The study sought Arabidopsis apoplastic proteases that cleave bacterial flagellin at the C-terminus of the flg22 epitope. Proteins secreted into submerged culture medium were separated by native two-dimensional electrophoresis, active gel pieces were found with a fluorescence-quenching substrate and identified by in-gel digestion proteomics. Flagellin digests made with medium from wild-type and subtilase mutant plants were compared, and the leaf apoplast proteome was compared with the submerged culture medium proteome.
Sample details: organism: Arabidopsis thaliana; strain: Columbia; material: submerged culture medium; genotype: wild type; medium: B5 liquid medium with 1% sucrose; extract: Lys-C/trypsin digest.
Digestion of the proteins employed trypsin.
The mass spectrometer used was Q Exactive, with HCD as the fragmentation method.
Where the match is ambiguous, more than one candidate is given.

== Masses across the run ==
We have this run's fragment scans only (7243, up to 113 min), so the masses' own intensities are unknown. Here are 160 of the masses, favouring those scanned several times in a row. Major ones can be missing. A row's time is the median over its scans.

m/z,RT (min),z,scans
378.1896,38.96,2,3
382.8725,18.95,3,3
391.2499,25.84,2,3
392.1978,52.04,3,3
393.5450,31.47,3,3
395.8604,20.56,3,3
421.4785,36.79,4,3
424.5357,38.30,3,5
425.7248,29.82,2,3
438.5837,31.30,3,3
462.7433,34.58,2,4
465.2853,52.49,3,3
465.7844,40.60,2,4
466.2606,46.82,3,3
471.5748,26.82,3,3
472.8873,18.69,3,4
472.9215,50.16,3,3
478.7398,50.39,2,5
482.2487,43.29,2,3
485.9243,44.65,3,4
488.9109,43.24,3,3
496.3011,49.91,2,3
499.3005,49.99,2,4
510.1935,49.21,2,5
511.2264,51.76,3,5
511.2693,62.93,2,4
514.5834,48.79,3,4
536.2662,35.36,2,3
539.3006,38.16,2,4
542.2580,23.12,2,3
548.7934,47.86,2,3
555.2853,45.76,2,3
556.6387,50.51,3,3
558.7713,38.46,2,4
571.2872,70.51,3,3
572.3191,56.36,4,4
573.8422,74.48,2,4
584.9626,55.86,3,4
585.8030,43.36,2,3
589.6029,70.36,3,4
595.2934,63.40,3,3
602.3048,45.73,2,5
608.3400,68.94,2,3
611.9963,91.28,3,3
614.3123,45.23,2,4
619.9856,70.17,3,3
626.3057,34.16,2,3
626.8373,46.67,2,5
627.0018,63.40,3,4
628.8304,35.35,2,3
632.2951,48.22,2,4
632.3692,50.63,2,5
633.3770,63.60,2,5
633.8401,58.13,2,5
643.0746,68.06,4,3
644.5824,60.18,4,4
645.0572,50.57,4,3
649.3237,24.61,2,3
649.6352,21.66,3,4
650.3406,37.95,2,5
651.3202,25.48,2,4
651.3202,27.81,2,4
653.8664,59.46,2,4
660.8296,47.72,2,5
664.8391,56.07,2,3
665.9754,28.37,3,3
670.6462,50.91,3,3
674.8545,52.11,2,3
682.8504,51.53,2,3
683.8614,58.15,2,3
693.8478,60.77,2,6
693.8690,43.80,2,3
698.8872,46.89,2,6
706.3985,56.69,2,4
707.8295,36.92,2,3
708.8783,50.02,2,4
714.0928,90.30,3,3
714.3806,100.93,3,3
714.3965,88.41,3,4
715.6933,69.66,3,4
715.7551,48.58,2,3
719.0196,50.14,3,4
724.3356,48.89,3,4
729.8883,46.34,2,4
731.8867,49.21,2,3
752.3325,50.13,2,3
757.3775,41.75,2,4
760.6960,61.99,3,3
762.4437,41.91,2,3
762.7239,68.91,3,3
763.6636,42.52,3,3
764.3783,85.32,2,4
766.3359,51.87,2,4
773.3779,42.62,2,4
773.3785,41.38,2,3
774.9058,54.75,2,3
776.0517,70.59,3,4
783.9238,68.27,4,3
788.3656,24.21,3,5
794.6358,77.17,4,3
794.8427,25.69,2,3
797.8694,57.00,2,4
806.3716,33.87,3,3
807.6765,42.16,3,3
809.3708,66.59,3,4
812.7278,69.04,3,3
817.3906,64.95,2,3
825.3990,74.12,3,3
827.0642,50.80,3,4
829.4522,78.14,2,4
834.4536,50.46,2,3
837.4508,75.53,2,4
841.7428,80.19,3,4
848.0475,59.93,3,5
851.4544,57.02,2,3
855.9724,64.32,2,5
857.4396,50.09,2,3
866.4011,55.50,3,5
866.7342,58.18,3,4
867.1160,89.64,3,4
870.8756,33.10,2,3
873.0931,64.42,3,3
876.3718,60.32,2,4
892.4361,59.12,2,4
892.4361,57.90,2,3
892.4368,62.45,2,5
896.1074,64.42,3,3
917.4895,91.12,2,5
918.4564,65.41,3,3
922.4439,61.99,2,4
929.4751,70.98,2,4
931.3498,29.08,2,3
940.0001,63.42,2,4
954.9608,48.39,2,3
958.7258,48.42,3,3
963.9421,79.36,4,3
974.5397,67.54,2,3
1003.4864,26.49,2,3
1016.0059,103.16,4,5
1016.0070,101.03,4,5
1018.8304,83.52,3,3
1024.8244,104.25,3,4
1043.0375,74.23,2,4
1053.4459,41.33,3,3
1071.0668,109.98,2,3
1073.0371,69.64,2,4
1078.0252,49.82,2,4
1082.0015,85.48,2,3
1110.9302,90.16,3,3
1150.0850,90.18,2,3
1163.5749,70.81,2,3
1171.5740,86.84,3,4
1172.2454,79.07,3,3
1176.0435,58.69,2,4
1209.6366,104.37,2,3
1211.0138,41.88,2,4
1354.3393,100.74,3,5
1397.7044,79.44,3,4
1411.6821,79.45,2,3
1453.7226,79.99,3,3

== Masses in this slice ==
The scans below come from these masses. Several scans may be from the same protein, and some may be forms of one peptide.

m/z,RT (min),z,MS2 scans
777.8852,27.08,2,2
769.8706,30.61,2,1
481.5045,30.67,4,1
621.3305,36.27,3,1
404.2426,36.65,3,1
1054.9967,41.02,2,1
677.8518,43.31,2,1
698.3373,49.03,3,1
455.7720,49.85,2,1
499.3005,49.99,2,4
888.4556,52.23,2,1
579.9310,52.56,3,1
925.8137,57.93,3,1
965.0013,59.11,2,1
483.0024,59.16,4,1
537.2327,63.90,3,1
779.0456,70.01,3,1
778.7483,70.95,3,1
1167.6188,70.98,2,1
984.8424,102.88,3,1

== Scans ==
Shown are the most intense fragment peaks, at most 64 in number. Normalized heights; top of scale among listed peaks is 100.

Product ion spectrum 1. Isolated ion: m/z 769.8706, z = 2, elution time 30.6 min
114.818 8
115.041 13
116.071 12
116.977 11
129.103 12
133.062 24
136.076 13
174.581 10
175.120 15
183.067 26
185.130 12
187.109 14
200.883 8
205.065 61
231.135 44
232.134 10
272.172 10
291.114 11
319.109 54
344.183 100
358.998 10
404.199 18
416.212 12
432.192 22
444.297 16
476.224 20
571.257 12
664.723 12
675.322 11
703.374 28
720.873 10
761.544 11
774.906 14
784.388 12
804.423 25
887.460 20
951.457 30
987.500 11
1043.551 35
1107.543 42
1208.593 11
Matched peaks: 175.120 -> y1, 444.297 -> y4, 703.374 -> y7, 804.423 -> y8, 951.457 -> y9, 1107.543 -> y11, 205.065 -> b2, 319.109 -> b3, 432.192 -> b4, 887.460 -> y9-CH4SO, 1043.551 -> y11-CH4SO, 571.257 -> b6-NH3, 291.114 -> a3, 404.199 -> a4
ID: M(ox)GNIGVM(ox)TGSDGVIR, probability 99%
Protein: Peroxidase 10 (PER10, Q9FX85, Arabidopsis thaliana)

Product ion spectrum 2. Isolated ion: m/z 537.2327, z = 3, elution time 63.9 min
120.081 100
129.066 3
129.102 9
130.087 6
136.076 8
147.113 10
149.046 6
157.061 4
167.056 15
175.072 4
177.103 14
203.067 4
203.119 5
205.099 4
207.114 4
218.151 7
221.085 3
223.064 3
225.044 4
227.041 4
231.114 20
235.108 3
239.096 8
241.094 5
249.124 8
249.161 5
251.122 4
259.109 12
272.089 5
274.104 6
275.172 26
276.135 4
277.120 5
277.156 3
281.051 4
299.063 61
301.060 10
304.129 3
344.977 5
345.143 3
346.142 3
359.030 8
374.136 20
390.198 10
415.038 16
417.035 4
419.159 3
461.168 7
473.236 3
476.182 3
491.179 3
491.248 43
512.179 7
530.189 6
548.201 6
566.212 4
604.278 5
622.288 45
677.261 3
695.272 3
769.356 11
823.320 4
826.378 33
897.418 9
Matched peaks: 147.113 -> y1, 218.151 -> y2, 275.172 -> y3, 390.198 -> y4, 491.248 -> y5, 622.288 -> y6, 769.356 -> y7, 826.378 -> y8, 897.418 -> y9, 277.120 -> b2, 566.212 -> b5, 129.102 -> y1-H2O, 130.087 -> y1-NH3, 473.236 -> y5-H2O, 604.278 -> y6-H2O, 259.109 -> b2-H2O, 374.136 -> b3-H2O, 461.168 -> b4-H2O, 548.201 -> b5-H2O, 695.272 -> b6-H2O, 249.124 -> a2, 129.066 -> internal AG, 157.061 -> internal SS-H2O, 175.072 -> internal SS, 177.103 -> internal GF-CO, 203.067 -> internal DS, 205.099 -> internal GF, 207.114 -> internal SF-CO, 235.108 -> internal SF, 274.104 -> internal TDG, 276.135 -> internal FAG, 345.143 -> internal TDGA, 120.081 -> imm. F
ID: EFDSSFAGFMTDGAK, probability 99%
Protein: Cyclase-like protein 1 (CYCLASE1, Q93V74, Arabidopsis thaliana)

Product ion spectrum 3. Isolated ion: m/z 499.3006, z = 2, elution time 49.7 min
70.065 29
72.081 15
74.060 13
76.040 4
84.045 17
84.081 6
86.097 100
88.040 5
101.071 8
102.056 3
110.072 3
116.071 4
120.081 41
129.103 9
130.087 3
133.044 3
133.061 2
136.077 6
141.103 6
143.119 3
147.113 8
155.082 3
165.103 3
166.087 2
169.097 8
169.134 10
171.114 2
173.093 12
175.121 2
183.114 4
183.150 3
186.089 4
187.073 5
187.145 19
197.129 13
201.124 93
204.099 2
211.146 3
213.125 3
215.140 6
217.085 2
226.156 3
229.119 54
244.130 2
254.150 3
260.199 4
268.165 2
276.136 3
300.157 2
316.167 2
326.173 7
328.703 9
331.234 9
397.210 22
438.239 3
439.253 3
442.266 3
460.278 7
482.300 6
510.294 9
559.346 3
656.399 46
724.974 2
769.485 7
Matched peaks: 147.113 -> y1, 260.199 -> y2, 331.234 -> y3, 460.278 -> y4, 559.346 -> y5, 656.399 -> y6, 328.703 -> y6++, 769.485 -> y7, 229.119 -> b2, 439.253 -> b4, 129.103 -> y1-H2O, 130.087 -> y1-NH3, 442.266 -> y4-H2O, 88.040 -> a1, 201.124 -> a2, 169.134 -> internal PV-CO, 183.150 -> internal IP-CO, 197.129 -> internal PV, 211.146 -> internal IP, 300.157 -> internal VEA, 326.173 -> internal PVE, 397.210 -> internal PVEA, 510.294 -> internal PVEAL, 70.065 -> imm. P, 72.081 -> imm. V, 84.045 -> imm. E-H2O, 84.081 -> imm. K-NH3, 86.097 -> imm. L/I, 102.056 -> imm. E
ID: DIIPVEALK, probability 99%
Protein: Cyclase-like protein 1 (CYCLASE1, Q93V74, Arabidopsis thaliana) (or a close relative)

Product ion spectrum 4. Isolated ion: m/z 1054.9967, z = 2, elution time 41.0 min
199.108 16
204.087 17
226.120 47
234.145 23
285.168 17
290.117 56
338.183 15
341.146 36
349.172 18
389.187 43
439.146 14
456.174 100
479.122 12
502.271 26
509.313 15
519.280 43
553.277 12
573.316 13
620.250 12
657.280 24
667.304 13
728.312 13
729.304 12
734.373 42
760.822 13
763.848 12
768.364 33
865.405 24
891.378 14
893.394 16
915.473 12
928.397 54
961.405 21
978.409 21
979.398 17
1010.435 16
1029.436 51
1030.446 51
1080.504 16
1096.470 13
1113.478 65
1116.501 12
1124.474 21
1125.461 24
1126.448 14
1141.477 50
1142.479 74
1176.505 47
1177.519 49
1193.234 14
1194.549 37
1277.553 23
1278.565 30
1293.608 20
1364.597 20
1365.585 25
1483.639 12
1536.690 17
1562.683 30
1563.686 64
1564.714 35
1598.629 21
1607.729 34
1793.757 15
Matched peaks: 234.145 -> y2, 349.172 -> y3, 519.280 -> y5, 734.373 -> y7, 865.405 -> y8, 1080.504 -> y10, 1194.549 -> y11, 1293.608 -> y12, 1536.690 -> y14, 1607.729 -> y15, 290.117 -> b3, 389.187 -> b4, 502.271 -> b5, 573.316 -> b6, 915.473 -> b9, 1177.519 -> y11-NH3, 226.120 -> b3-CH4SO, 509.313 -> b6-CH4SO
ID: AAM(ox)VLADQVNSQMSQGIDSK, probability 99%
Protein: Flagellar hook-associated protein 1 (flgK, Q884Z2, Pseudomonas syringae)
Likely interfering peptide: QRC(cam)PDAYSYPQDDPTSTFTC(cam)TNTNYR [z=3] - 285.168 -> b2, 338.183 -> y2, 553.277 -> y4, 657.280 -> b5, 728.312 -> b6, 768.364 -> y6, 891.378 -> b7, 928.397 -> y7, 978.409 -> b8, 1141.477 -> b9, 1364.597 -> y11

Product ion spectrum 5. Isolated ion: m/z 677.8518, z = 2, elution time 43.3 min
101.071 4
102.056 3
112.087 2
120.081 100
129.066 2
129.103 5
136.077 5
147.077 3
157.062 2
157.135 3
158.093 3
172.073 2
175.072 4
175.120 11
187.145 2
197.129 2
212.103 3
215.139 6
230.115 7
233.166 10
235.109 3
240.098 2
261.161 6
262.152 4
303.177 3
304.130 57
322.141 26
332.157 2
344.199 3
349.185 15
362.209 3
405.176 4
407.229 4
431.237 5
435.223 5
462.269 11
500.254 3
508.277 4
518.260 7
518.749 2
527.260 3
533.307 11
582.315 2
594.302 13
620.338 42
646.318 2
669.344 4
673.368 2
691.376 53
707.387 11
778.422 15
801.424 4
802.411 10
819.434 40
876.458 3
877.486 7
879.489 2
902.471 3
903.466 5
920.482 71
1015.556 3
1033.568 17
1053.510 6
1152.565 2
Matched peaks: 175.120 -> y1, 262.152 -> y2, 349.185 -> y3, 462.269 -> y4, 533.307 -> y5, 620.338 -> y6, 691.376 -> y7, 819.434 -> y8, 920.482 -> y9, 1033.568 -> y10, 175.072 -> b2, 322.141 -> b3, 435.223 -> b4, 158.093 -> y1-NH3, 332.157 -> y3-NH3, 673.368 -> y7-H2O, 801.424 -> y8-H2O, 802.411 -> y8-NH3, 902.471 -> y9-H2O, 1015.556 -> y10-H2O, 508.277 -> y10-H2O++, 157.062 -> b2-H2O, 304.130 -> b3-H2O, 518.260 -> b5-H2O, 646.318 -> b6-H2O, 147.077 -> a2, 407.229 -> a4, 669.344 -> parent-NH3++, 187.145 -> internal LT-CO, 197.129 -> internal LT-H2O, 212.103 -> internal TQ-H2O, 215.139 -> internal LT, 230.115 -> internal TQ, 233.166 -> internal FL-CO, 235.109 -> internal SF, 261.161 -> internal FL, 344.199 -> internal FLT-H2O, 362.209 -> internal FLT, 101.071 -> imm. Q, 112.087 -> imm. R-NH3, 120.081 -> imm. F
ID: SSFLTQASALSSR, probability 99%
Protein: Flagellar hook-associated protein 1 (flgK, Q884Z2, Pseudomonas syringae)
Likely interfering peptide: NGNNLRPASEVVALYQQR [z=3] - 172.073 -> b2, 303.177 -> y2, 431.237 -> y3, 594.302 -> y4, 707.387 -> y5, 778.422 -> y6, 877.486 -> y7, 1053.510 -> b10

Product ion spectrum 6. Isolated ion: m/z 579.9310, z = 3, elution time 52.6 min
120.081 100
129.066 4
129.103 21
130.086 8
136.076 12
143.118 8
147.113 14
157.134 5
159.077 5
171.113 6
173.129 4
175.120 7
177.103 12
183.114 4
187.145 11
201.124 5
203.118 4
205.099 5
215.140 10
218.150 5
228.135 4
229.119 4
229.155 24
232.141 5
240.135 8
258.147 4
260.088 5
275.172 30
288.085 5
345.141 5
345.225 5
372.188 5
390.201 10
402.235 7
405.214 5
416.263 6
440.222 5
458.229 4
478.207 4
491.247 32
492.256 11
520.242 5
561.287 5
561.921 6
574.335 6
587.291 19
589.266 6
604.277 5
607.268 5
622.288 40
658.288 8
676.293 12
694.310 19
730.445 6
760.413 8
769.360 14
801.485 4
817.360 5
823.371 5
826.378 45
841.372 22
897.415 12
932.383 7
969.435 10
Relative to scan 2, the neutral mass is about 128.09 Da heavier. The peaks in common include scan 2's y2, y3, y4, y5, y6, y7, y8 and y9. Shifted by that mass: that scan's b2 to 405.214 (b3 here), b5 to 694.310 (b6 here).
Matched peaks: 147.113 -> y1, 218.150 -> y2, 275.172 -> y3, 390.201 -> y4, 491.247 -> y5, 622.288 -> y6, 769.360 -> y7, 826.378 -> y8, 897.415 -> y9, 258.147 -> b2, 405.214 -> b3, 520.242 -> b4, 607.268 -> b5, 694.310 -> b6, 841.372 -> b7, 969.435 -> b9, 129.103 -> y1-H2O, 130.086 -> y1-NH3, 201.124 -> y2-NH3, 372.188 -> y4-H2O, 604.277 -> y6-H2O, 658.288 -> y13-H2O++, 240.135 -> b2-H2O, 589.266 -> b5-H2O, 676.293 -> b6-H2O, 823.371 -> b7-H2O, 129.066 -> internal AG, 177.103 -> internal GF-CO, 205.099 -> internal GF, 345.141 -> internal TDGA, 120.081 -> imm. F
ID: KEFDSSFAGFMTDGAK, probability 99%
Protein: Cyclase-like protein 1 (CYCLASE1, Q93V74, Arabidopsis thaliana)

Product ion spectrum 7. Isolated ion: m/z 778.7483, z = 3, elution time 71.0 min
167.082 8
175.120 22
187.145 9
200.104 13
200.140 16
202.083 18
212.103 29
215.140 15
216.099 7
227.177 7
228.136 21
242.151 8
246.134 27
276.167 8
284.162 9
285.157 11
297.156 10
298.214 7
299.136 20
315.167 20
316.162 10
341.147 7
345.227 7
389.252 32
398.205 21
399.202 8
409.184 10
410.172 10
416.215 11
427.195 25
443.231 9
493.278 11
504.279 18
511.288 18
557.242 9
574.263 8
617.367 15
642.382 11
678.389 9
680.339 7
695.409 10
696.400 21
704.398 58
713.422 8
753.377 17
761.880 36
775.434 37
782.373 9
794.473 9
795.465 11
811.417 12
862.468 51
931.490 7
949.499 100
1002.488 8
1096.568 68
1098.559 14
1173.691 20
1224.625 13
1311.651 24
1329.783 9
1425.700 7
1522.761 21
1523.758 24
Matched peaks: 175.120 -> y1, 276.167 -> y2, 389.252 -> y3, 504.279 -> y4, 617.367 -> y5, 704.398 -> y6, 775.434 -> y7, 862.468 -> y8, 949.499 -> y9, 1096.568 -> y10, 1224.625 -> y11, 1311.651 -> y12, 1425.700 -> y13, 1522.761 -> y14, 761.880 -> y14++, 811.417 -> y15++, 202.083 -> b2, 315.167 -> b3, 416.215 -> b4, 642.382 -> b6, 713.422 -> b7, 931.490 -> y9-H2O, 753.377 -> y14-NH3++, 297.156 -> b3-H2O, 398.205 -> b4-H2O, 511.288 -> b5-H2O, 695.409 -> b7-H2O, 696.400 -> b7-NH3, 794.473 -> b8-H2O, 795.465 -> b8-NH3, 187.145 -> internal LT-CO, 212.103 -> internal PN, 215.140 -> internal LT, 216.099 -> internal SQ, 227.177 -> internal LL, 298.214 -> internal LLA, 299.136 -> internal PNS, 427.195 -> internal PNSQ, 574.263 -> internal PNSQF, 1523.758 -> y14 M+1
ID: NSLTLLAVPNSQFSSASLDLTR, probability 99%
Protein: Fasciclin-like arabinogalactan protein 4 (FLA4, Q9SNC3, Arabidopsis thaliana)

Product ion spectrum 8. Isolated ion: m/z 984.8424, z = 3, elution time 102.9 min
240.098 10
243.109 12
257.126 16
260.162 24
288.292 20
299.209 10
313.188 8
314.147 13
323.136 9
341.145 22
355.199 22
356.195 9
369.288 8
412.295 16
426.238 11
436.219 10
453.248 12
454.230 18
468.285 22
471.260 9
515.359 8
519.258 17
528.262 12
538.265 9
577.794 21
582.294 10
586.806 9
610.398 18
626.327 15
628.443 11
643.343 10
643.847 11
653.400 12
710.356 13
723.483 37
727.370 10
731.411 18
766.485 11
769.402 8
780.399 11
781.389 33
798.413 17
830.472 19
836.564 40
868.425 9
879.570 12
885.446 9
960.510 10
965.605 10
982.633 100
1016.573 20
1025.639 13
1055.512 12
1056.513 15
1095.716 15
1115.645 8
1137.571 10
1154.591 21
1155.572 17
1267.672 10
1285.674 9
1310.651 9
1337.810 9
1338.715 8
Matched peaks: 731.411 -> y8, 830.472 -> y9, 1016.573 -> y11, 1115.645 -> y12
ID: TVGVTN(deam)GGVGTSLSGAYSDLVSVVGTLAGQGK, probability 60%
Protein: Flagellar hook-associated protein 1 (flgK, Q884Z2, Pseudomonas syringae), if the peptide is right

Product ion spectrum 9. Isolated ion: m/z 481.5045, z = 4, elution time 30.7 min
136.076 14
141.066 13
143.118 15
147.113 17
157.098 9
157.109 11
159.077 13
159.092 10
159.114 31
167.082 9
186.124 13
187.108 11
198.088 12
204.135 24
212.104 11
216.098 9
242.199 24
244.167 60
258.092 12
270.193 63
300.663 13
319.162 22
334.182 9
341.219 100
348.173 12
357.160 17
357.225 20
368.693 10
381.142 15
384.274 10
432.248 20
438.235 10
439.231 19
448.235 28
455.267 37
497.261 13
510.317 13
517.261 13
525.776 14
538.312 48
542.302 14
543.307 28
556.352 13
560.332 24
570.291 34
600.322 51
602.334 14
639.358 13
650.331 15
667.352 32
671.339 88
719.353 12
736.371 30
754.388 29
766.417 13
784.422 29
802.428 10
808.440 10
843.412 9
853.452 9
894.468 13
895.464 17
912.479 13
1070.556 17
Matched peaks: 147.113 -> y1, 244.167 -> y2, 341.219 -> y3, 455.267 -> y4, 570.291 -> y5, 671.339 -> y6, 784.422 -> y7, 912.479 -> y9, 1070.556 -> y11, 270.193 -> b2, 538.312 -> b5, 667.352 -> b6, 334.182 -> b6++, 754.388 -> b7, 853.452 -> b8, 438.235 -> y4-NH3, 766.417 -> y7-H2O, 894.468 -> y9-H2O, 895.464 -> y9-NH3, 448.235 -> y9-NH3++, 650.331 -> b6-NH3, 736.371 -> b7-H2O, 368.693 -> b7-H2O++, 497.261 -> b10-H2O++, 525.776 -> b11-H2O++, 242.199 -> a2, 510.317 -> a5, 639.358 -> a6, 141.066 -> internal GT-H2O, 157.098 -> internal VG, 159.077 -> internal GT, 159.114 -> internal SV-CO, 187.108 -> internal SV, 198.088 -> internal GTG-H2O, 212.104 -> internal PN, 216.098 -> internal GTG
ID: RLPNGESVGTGALTDNPPK, probability 99%
Protein: Flagellar hook-associated protein 1 (flgK, Q884Z2, Pseudomonas syringae)

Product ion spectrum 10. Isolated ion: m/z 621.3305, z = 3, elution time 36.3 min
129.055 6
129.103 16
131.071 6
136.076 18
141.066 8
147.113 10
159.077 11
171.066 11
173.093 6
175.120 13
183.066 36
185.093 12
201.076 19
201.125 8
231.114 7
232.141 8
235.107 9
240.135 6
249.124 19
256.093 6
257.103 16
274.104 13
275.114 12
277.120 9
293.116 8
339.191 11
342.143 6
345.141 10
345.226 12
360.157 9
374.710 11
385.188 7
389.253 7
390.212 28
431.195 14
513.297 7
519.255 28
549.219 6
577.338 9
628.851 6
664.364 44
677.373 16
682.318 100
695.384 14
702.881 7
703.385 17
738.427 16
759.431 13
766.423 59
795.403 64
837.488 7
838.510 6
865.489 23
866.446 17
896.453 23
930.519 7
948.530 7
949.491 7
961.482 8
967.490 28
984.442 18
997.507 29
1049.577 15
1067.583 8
Matched peaks: 175.120 -> y1, 232.141 -> y2, 390.212 -> y4, 519.255 -> y5, 682.318 -> y6, 795.403 -> y7, 896.453 -> y8, 997.507 -> y9, 695.384 -> b7, 766.423 -> b8, 865.489 -> b9, 1067.583 -> b11, 677.373 -> b7-H2O, 339.191 -> b7-H2O++, 374.710 -> b8-H2O++, 948.530 -> b10-H2O, 1049.577 -> b11-H2O, 738.427 -> a8, 141.066 -> internal SA-H2O, 159.077 -> internal SA, 185.093 -> internal PS, 201.125 -> internal VT, 293.116 -> internal YE, 345.141 -> internal EASG, 136.076 -> imm. Y
ID: RIPPSGSAVTTLYEASGR, probability 99%
Protein: Fasciclin-like arabinogalactan protein 4 (FLA4, Q9SNC3, Arabidopsis thaliana)

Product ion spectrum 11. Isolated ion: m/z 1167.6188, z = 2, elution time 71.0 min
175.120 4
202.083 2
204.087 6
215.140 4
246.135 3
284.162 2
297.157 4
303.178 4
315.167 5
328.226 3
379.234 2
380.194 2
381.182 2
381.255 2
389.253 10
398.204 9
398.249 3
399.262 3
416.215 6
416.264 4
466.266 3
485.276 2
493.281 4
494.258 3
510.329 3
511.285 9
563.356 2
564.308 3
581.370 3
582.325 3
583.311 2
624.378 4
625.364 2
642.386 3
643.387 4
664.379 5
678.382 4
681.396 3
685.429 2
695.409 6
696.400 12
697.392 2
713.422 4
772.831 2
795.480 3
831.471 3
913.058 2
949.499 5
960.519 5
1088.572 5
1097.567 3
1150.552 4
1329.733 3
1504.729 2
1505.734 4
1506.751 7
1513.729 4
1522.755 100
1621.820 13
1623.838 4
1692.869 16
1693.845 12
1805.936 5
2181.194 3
Same neutral mass as scan 7, in a different charge state and at about the same time. The peaks in common include scan 7's b3, b4, b6, b7, y1, y3, y9 and y14.
Matched peaks: 175.120 -> y1, 389.253 -> y3, 949.499 -> y9, 1522.755 -> y14, 1621.820 -> y15, 1692.869 -> y16, 1805.936 -> y17, 202.083 -> b2, 315.167 -> b3, 416.215 -> b4, 642.386 -> b6, 713.422 -> b7, 1504.729 -> y14-H2O, 1505.734 -> y14-NH3, 297.157 -> b3-H2O, 398.204 -> b4-H2O, 511.285 -> b5-H2O, 624.378 -> b6-H2O, 625.364 -> b6-NH3, 695.409 -> b7-H2O, 696.400 -> b7-NH3, 685.429 -> a7, 215.140 -> internal LT, 328.226 -> internal LTL, 399.262 -> internal TLLA
ID: NSLTLLAVPNSQFSSASLDLTR, probability 90%
Protein: Fasciclin-like arabinogalactan protein 4 (FLA4, Q9SNC3, Arabidopsis thaliana)

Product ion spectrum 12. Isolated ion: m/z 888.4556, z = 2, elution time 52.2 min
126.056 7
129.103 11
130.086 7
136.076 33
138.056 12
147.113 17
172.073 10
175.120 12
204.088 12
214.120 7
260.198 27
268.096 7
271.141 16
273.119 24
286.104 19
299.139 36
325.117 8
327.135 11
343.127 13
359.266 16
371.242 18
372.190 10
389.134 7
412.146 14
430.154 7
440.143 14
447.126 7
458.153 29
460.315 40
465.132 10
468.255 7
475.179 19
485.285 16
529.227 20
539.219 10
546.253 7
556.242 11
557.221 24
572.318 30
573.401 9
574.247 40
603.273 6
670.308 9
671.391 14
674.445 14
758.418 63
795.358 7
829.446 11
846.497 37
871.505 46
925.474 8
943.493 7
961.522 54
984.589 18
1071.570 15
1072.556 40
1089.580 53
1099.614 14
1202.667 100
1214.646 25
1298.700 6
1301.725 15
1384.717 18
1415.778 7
Matched peaks: 147.113 -> y1, 260.198 -> y2, 359.266 -> y3, 460.315 -> y4, 573.401 -> y5, 674.445 -> y6, 846.497 -> y8, 961.522 -> y9, 1089.580 -> y10, 1202.667 -> y11, 1301.725 -> y12, 1415.778 -> y13, 475.179 -> b5, 574.247 -> b6, 129.103 -> y1-H2O, 130.086 -> y1-NH3, 1071.570 -> y10-H2O, 1072.556 -> y10-NH3, 286.104 -> b3-H2O, 343.127 -> b4-H2O, 458.153 -> b5-NH3, 556.242 -> b6-H2O, 557.221 -> b6-NH3, 670.308 -> b7-NH3, 546.253 -> a6, 172.073 -> internal GN, 214.120 -> internal NV, 271.141 -> internal GNV, 273.119 -> internal TGN, 372.190 -> internal TGNV, 389.134 -> internal DGDT
ID: DSTGNVLQDGDTITVIK, probability 99%
Protein: Protein YjdM (PSPTO_0998, Q888L9, Pseudomonas syringae)
Likely interfering peptide: YYSM(ox)DDLLSVSNPVR [z=2] - 175.120 -> y1, 327.135 -> b2, 371.242 -> y3, 485.285 -> y4, 572.318 -> y5, 758.418 -> y7, 871.505 -> y8, 984.589 -> y9, 1099.614 -> y10, 1214.646 -> y11

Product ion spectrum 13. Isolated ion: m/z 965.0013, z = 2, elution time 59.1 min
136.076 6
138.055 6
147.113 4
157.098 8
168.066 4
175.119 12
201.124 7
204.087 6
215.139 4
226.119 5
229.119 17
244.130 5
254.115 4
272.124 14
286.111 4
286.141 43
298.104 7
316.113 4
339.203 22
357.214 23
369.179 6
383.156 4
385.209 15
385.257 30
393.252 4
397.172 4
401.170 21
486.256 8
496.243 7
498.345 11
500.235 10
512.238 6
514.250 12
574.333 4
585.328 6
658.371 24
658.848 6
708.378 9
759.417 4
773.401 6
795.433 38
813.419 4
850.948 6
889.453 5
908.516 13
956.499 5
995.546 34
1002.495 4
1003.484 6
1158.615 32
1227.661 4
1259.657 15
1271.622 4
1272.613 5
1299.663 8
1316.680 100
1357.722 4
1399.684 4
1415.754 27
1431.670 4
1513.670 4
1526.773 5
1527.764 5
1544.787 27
Matched peaks: 175.119 -> y1, 385.257 -> y3, 498.345 -> y4, 658.371 -> y5, 795.433 -> y6, 908.516 -> y7, 995.546 -> y8, 1158.615 -> y9, 1259.657 -> y10, 1316.680 -> y11, 658.848 -> y11++, 1415.754 -> y12, 708.378 -> y12++, 1544.787 -> y13, 850.948 -> y15++, 229.119 -> b2, 286.141 -> b3, 385.209 -> b4, 514.250 -> b5, 1271.622 -> b12, 1431.670 -> b13, 1299.663 -> y11-NH3, 1526.773 -> y13-H2O, 1527.764 -> y13-NH3, 813.419 -> y14-H2O++, 496.243 -> b5-H2O, 1003.484 -> b10-H2O, 201.124 -> a2, 357.214 -> a4, 486.256 -> a5, 956.499 -> parent-NH3++, 157.098 -> internal GV, 272.124 -> internal DGV, 401.170 -> internal DGVE, 136.076 -> imm. Y
ID: LDGVEVGTYSLHC(cam)LPLR, probability 99%
Protein: Cyclase-like protein 1 (CYCLASE1, Q93V74, Arabidopsis thaliana)

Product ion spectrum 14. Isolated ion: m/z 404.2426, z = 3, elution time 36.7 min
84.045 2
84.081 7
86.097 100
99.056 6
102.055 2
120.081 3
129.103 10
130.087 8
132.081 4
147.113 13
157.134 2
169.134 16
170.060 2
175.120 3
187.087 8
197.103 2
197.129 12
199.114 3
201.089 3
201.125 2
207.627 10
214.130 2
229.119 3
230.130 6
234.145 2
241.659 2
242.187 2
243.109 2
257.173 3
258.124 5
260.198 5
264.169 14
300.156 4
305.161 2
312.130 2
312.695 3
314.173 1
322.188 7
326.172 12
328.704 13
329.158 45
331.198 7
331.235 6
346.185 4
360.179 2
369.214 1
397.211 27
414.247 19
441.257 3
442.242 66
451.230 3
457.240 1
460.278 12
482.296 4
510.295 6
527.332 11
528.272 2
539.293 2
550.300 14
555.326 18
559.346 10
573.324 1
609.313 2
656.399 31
Compared with scan 3, the neutral mass is about 213.12 Da heavier. The peaks in common include scan 3's y1, y2, y3, y4, y5, y6 and y6++. Shifted by that mass: that scan's b2 to 442.242 (b4 here).
Matched peaks: 147.113 -> y1, 260.198 -> y2, 331.235 -> y3, 460.278 -> y4, 559.346 -> y5, 656.399 -> y6, 328.704 -> y6++, 214.130 -> b2, 329.158 -> b3, 442.242 -> b4, 555.326 -> b5, 129.103 -> y1-H2O, 130.087 -> y1-NH3, 242.187 -> y2-H2O, 197.103 -> b2-NH3, 99.056 -> b2-NH3++, 312.130 -> b3-NH3, 414.247 -> a4, 527.332 -> a5, 169.134 -> internal PV-CO, 197.129 -> internal PV, 201.089 -> internal EA, 201.125 -> internal DI-CO, 229.119 -> internal DI, 300.156 -> internal VEA, 314.173 -> internal EAL, 326.172 -> internal PVE, 397.211 -> internal PVEA, 510.295 -> internal PVEAL, 84.045 -> imm. E-H2O, 84.081 -> imm. K-NH3, 86.097 -> imm. L/I, 102.055 -> imm. E
ID: GRDIIPVEALK, probability 99%
Protein: Cyclase-like protein 1 (CYCLASE1, Q93V74, Arabidopsis thaliana)

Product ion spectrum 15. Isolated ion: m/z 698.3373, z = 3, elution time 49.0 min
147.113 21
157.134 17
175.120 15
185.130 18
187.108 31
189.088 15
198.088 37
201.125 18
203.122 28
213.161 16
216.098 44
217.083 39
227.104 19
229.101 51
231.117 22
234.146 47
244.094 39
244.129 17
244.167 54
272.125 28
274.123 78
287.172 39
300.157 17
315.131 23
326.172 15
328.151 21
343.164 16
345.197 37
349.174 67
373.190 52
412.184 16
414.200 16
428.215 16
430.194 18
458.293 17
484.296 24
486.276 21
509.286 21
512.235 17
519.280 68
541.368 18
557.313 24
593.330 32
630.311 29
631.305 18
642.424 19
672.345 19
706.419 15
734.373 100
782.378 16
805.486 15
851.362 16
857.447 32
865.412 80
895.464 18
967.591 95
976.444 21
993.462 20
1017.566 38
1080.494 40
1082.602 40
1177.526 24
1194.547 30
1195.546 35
Relative to scan 4, the neutral mass is about 15.99 Da lighter. Recurring here: scan 4's y2, y3, y5, y7, y8, y10 and y11. Shifted by that mass: scan 4's b3 to 274.123, b4 to 373.190, b5 to 486.276.
Matched peaks: 147.113 -> y1, 234.146 -> y2, 349.174 -> y3, 519.280 -> y5, 734.373 -> y7, 865.412 -> y8, 993.462 -> y9, 1080.494 -> y10, 1194.547 -> y11, 274.123 -> b3, 373.190 -> b4, 486.276 -> b5, 557.313 -> b6, 672.345 -> b7, 630.311 -> y6-NH3, 976.444 -> y9-NH3, 1177.526 -> y11-NH3, 345.197 -> a4, 300.157 -> internal LAD, 315.131 -> internal ADQ, 343.164 -> internal DQV, 414.200 -> internal ADQV, 428.215 -> internal LADQ, 1195.546 -> y11 M+1
ID: AAMVLADQVNSQMSQGIDSK, probability 99%
Protein: Flagellar hook-associated protein 1 (flgK, Q884Z2, Pseudomonas syringae)
Likely interfering peptide: ASGVDPEVALTIPK [z=2] - 216.098 -> b3, 244.167 -> y2, 430.194 -> b5, 642.424 -> y6, 967.591 -> y9

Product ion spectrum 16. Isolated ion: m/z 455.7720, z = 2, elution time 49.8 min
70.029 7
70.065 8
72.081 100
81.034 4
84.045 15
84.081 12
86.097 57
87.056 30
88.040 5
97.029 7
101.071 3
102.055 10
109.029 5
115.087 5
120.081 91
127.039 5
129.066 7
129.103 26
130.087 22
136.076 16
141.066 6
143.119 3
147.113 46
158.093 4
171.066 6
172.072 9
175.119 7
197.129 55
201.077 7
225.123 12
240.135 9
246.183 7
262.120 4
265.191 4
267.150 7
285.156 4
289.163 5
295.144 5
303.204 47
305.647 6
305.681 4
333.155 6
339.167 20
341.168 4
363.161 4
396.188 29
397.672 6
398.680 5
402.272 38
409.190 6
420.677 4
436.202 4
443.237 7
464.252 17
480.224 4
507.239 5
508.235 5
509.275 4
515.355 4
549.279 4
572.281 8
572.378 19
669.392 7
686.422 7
Matched peaks: 147.113 -> y1, 246.183 -> y2, 303.204 -> y3, 402.272 -> y4, 515.355 -> y5, 572.378 -> y6, 686.422 -> y7, 225.123 -> b2, 339.167 -> b3, 396.188 -> b4, 509.275 -> b5, 129.103 -> y1-H2O, 130.087 -> y1-NH3, 669.392 -> y7-NH3, 84.045 -> a1, 197.129 -> a2, 172.072 -> internal NG, 285.156 -> internal LNG, 72.081 -> imm. V, 84.081 -> imm. K-NH3, 86.097 -> imm. L/I, 87.056 -> imm. N, 101.071 -> imm. Q
ID: (pyro)-QLNGLVGVK, probability 99%
Protein: Flagellar hook-associated protein 1 (flgK, Q884Z2, Pseudomonas syringae)
Likely interfering peptide: FFNAFVEAM(ox)NR [z=3] - 175.119 -> y1, 289.163 -> y2, 295.144 -> b2, 409.190 -> b3, 436.202 -> y3, 480.224 -> b4, 507.239 -> y4

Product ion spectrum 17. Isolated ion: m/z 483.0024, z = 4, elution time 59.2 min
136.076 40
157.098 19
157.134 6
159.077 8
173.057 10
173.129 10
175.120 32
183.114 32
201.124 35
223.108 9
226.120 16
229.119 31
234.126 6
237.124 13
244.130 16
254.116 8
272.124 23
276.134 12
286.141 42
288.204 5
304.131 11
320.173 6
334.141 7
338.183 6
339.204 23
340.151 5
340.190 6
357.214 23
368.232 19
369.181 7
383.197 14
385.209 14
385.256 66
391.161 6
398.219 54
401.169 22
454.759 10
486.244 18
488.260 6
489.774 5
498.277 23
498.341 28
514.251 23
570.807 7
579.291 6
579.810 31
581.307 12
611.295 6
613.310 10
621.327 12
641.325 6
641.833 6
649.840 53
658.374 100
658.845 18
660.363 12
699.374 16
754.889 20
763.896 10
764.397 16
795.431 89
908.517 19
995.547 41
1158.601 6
The same neutral mass as scan 13, at another charge and at about the same time. Shared peaks include scan 13's y1, y3, y4, y5, y6, y7, y8 and y11++.
Matched peaks: 175.120 -> y1, 288.204 -> y2, 385.256 -> y3, 498.341 -> y4, 658.374 -> y5, 795.431 -> y6, 398.219 -> y6++, 908.517 -> y7, 454.759 -> y7++, 995.547 -> y8, 498.277 -> y8++, 579.810 -> y9++, 658.845 -> y11++, 229.119 -> b2, 286.141 -> b3, 385.209 -> b4, 514.251 -> b5, 368.232 -> y3-NH3, 570.807 -> y9-H2O++, 621.327 -> y10-H2O++, 649.840 -> y11-H2O++, 699.374 -> y12-H2O++, 763.896 -> y13-H2O++, 201.124 -> a2, 357.214 -> a4, 157.098 -> internal GV, 159.077 -> internal GT, 173.057 -> internal DG, 272.124 -> internal DGV, 320.173 -> internal SLH-H2O, 338.183 -> internal SLH, 401.169 -> internal DGVE, 136.076 -> imm. Y, 764.397 -> y13-H2O++ M+1
ID: LDGVEVGTYSLHC(cam)LPLR, probability 99%
Protein: Cyclase-like protein 1 (CYCLASE1, Q93V74, Arabidopsis thaliana)

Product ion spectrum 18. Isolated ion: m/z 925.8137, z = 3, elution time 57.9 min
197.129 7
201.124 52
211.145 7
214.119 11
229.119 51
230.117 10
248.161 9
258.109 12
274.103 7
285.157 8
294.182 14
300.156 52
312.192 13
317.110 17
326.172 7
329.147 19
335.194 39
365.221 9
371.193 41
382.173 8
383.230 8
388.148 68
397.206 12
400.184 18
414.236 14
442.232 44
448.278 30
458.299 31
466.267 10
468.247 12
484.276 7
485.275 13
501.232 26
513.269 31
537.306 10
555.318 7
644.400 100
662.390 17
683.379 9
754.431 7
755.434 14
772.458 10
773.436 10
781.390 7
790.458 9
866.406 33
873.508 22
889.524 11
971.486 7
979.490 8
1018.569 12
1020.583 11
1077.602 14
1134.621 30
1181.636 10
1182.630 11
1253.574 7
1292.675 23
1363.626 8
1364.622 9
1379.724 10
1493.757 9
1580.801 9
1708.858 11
Matched peaks: 248.161 -> y2, 335.194 -> y3, 448.278 -> y4, 644.400 -> y6, 772.458 -> y7, 873.508 -> y8, 1020.583 -> y9, 1077.602 -> y10, 1134.621 -> y11, 1379.724 -> y14, 1493.757 -> y15, 1580.801 -> y16, 1708.858 -> y18, 229.119 -> b2, 300.156 -> b3, 371.193 -> b4, 442.232 -> b5, 513.269 -> b6, 755.434 -> y7-NH3, 201.124 -> a2, 414.236 -> a5, 485.275 -> a6, 197.129 -> internal PV, 211.145 -> internal PL, 214.119 -> internal AAA, 230.117 -> internal TQ, 285.157 -> internal AAAA, 294.182 -> internal PLT-H2O, 312.192 -> internal PLT, 383.230 -> internal APLT, 484.276 -> internal PLTAT, 555.318 -> internal PLTATA
ID: DIAAAAPLTATAGASNSGTGGFTQPVLSTK, probability 99%
Protein: Flagellar hook-associated protein 1 (flgK, Q884Z2, Pseudomonas syringae)
Likely interfering peptide: IDASEETNREFATQYEVQGFPTIK [z=3] - 458.299 -> y4, 662.390 -> y6, 889.524 -> y8, 1363.626 -> b12

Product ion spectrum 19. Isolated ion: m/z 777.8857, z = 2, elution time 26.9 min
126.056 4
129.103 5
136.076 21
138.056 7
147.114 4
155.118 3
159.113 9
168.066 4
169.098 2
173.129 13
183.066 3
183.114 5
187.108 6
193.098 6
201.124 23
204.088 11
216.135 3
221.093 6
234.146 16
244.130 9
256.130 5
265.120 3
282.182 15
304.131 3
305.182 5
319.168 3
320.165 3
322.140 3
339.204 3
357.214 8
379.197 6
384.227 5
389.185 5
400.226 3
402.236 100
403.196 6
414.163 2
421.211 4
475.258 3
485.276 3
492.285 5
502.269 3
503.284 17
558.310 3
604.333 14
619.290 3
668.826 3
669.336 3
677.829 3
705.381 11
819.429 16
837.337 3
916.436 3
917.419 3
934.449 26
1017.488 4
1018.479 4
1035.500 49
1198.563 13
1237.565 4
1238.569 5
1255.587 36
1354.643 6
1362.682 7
Matched peaks: 147.114 -> y1, 234.146 -> y2, 305.182 -> y3, 402.236 -> y4, 503.284 -> y5, 604.333 -> y6, 705.381 -> y7, 819.429 -> y8, 934.449 -> y9, 1035.500 -> y10, 1198.563 -> y11, 1255.587 -> y12, 1354.643 -> y13, 677.829 -> y13++, 201.124 -> b2, 357.214 -> b4, 129.103 -> y1-H2O, 216.135 -> y2-H2O, 384.227 -> y4-H2O, 485.276 -> y5-H2O, 916.436 -> y9-H2O, 917.419 -> y9-NH3, 1017.488 -> y10-H2O, 1018.479 -> y10-NH3, 1237.565 -> y12-H2O, 1238.569 -> y12-NH3, 619.290 -> y12-H2O++, 668.826 -> y13-H2O++, 183.114 -> b2-H2O, 282.182 -> b3-H2O, 339.204 -> b4-H2O, 502.269 -> b5-H2O, 173.129 -> a2, 159.113 -> internal SV-CO, 169.098 -> internal PA, 187.108 -> internal SV, 193.098 -> internal GY-CO, 221.093 -> internal GY, 244.130 -> internal SVG, 256.130 -> internal PAS, 265.120 -> internal YT, 304.131 -> internal GYT-H2O, 322.140 -> internal GYT, 421.211 -> internal VGYT, 136.076 -> imm. Y
ID: LSVGYTDNTTTPASK, probability 99%
Protein: Flagellar hook-associated protein 1 (flgK, Q884Z2, Pseudomonas syringae)

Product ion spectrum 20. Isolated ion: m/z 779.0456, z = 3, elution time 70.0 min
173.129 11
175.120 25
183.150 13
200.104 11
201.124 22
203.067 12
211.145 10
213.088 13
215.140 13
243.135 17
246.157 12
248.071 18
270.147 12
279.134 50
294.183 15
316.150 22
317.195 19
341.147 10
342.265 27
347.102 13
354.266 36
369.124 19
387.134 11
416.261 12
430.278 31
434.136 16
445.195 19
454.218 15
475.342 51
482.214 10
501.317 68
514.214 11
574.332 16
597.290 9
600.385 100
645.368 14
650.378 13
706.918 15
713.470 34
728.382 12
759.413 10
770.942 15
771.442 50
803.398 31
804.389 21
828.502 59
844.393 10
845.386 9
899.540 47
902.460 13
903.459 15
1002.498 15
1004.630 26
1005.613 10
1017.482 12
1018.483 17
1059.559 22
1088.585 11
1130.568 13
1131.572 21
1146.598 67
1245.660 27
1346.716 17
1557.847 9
Matched peaks: 175.120 -> y1, 246.157 -> y2, 317.195 -> y3, 430.278 -> y4, 501.317 -> y5, 600.385 -> y6, 713.470 -> y7, 828.502 -> y8, 899.540 -> y9, 1059.559 -> y10, 1146.598 -> y11, 1245.660 -> y12, 1346.716 -> y13, 902.460 -> y17++, 203.067 -> b2, 316.150 -> b3, 445.195 -> b4, 514.214 -> b5-H2O, 173.129 -> internal TV-CO, 183.150 -> internal PL-CO, 201.124 -> internal TV, 211.145 -> internal PL, 215.140 -> internal LT, 243.135 -> internal IE, 248.071 -> internal SC(cam), 347.102 -> internal C(cam)AD, 434.136 -> internal SC(cam)AD
ID: SDIESSC(cam)PLTVSC(cam)ADIVALAAR, probability 99%
Protein: Peroxidase 10 (PER10, Q9FX85, Arabidopsis thaliana)

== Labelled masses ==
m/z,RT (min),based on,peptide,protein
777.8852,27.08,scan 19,LSVGYTDNTTTPASK,flgK
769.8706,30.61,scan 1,M(ox)GNIGVM(ox)TGSDGVIR,PER10
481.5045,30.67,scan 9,RLPNGESVGTGALTDNPPK,flgK
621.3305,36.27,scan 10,RIPPSGSAVTTLYEASGR,FLA4
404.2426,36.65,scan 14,GRDIIPVEALK,CYCLASE1
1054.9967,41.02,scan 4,AAM(ox)VLADQVNSQMSQGIDSK,flgK
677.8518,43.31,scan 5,SSFLTQASALSSR,flgK
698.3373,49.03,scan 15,AAMVLADQVNSQMSQGIDSK,flgK
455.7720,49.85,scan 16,(pyro)-QLNGLVGVK,flgK
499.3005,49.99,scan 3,DIIPVEALK,CYCLASE1 (or a close relative)
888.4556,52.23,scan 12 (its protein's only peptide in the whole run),DSTGNVLQDGDTITVIK,Protein YjdM (Q888L9) (rests on one peptide)
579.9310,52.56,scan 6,KEFDSSFAGFMTDGAK,CYCLASE1
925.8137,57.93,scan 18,DIAAAAPLTATAGASNSGTGGFTQPVLSTK,flgK
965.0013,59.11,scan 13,LDGVEVGTYSLHC(cam)LPLR,CYCLASE1
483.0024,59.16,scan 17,LDGVEVGTYSLHC(cam)LPLR,CYCLASE1
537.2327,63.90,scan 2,EFDSSFAGFMTDGAK,CYCLASE1
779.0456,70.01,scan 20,SDIESSC(cam)PLTVSC(cam)ADIVALAAR,PER10
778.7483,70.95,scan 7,NSLTLLAVPNSQFSSASLDLTR,FLA4
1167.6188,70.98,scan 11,NSLTLLAVPNSQFSSASLDLTR,FLA4
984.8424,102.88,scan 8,TVGVTN(deam)GGVGTSLSGAYSDLVSVVGTLAGQGK (uncertain),"flgK, if the peptide is right"

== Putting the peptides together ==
- Scans 1 and 20: 2 peptides of Peroxidase 10 (PER10, Q9FX85, Arabidopsis thaliana). These scans cover residues 131-152 and 329-343 of its 350 residues.
- Scans 2, 3, 6, 13, 14 and 17: 5 peptides of Cyclase-like protein 1 (CYCLASE1, Q93V74, Arabidopsis thaliana). These scans cover residues 164-179 and 213-240 of its 255 residues. 1 of the peptides could also come from a close relative.
- Scans 4, 5, 9, 15, 16, 18 and 19: 6 peptides of Flagellar hook-associated protein 1 (flgK, Q884Z2, Pseudomonas syringae). These scans cover residues 132-144, 207-215, 297-316, 379-397, 438-467 and 536-550 of its 686 residues. Scan 8 may belong here too.
- Scans 7, 10 and 11: 2 peptides of Fasciclin-like arabinogalactan protein 4 (FLA4, Q9SNC3, Arabidopsis thaliana). These scans cover residues 61-82 and 109-126 of its 420 residues.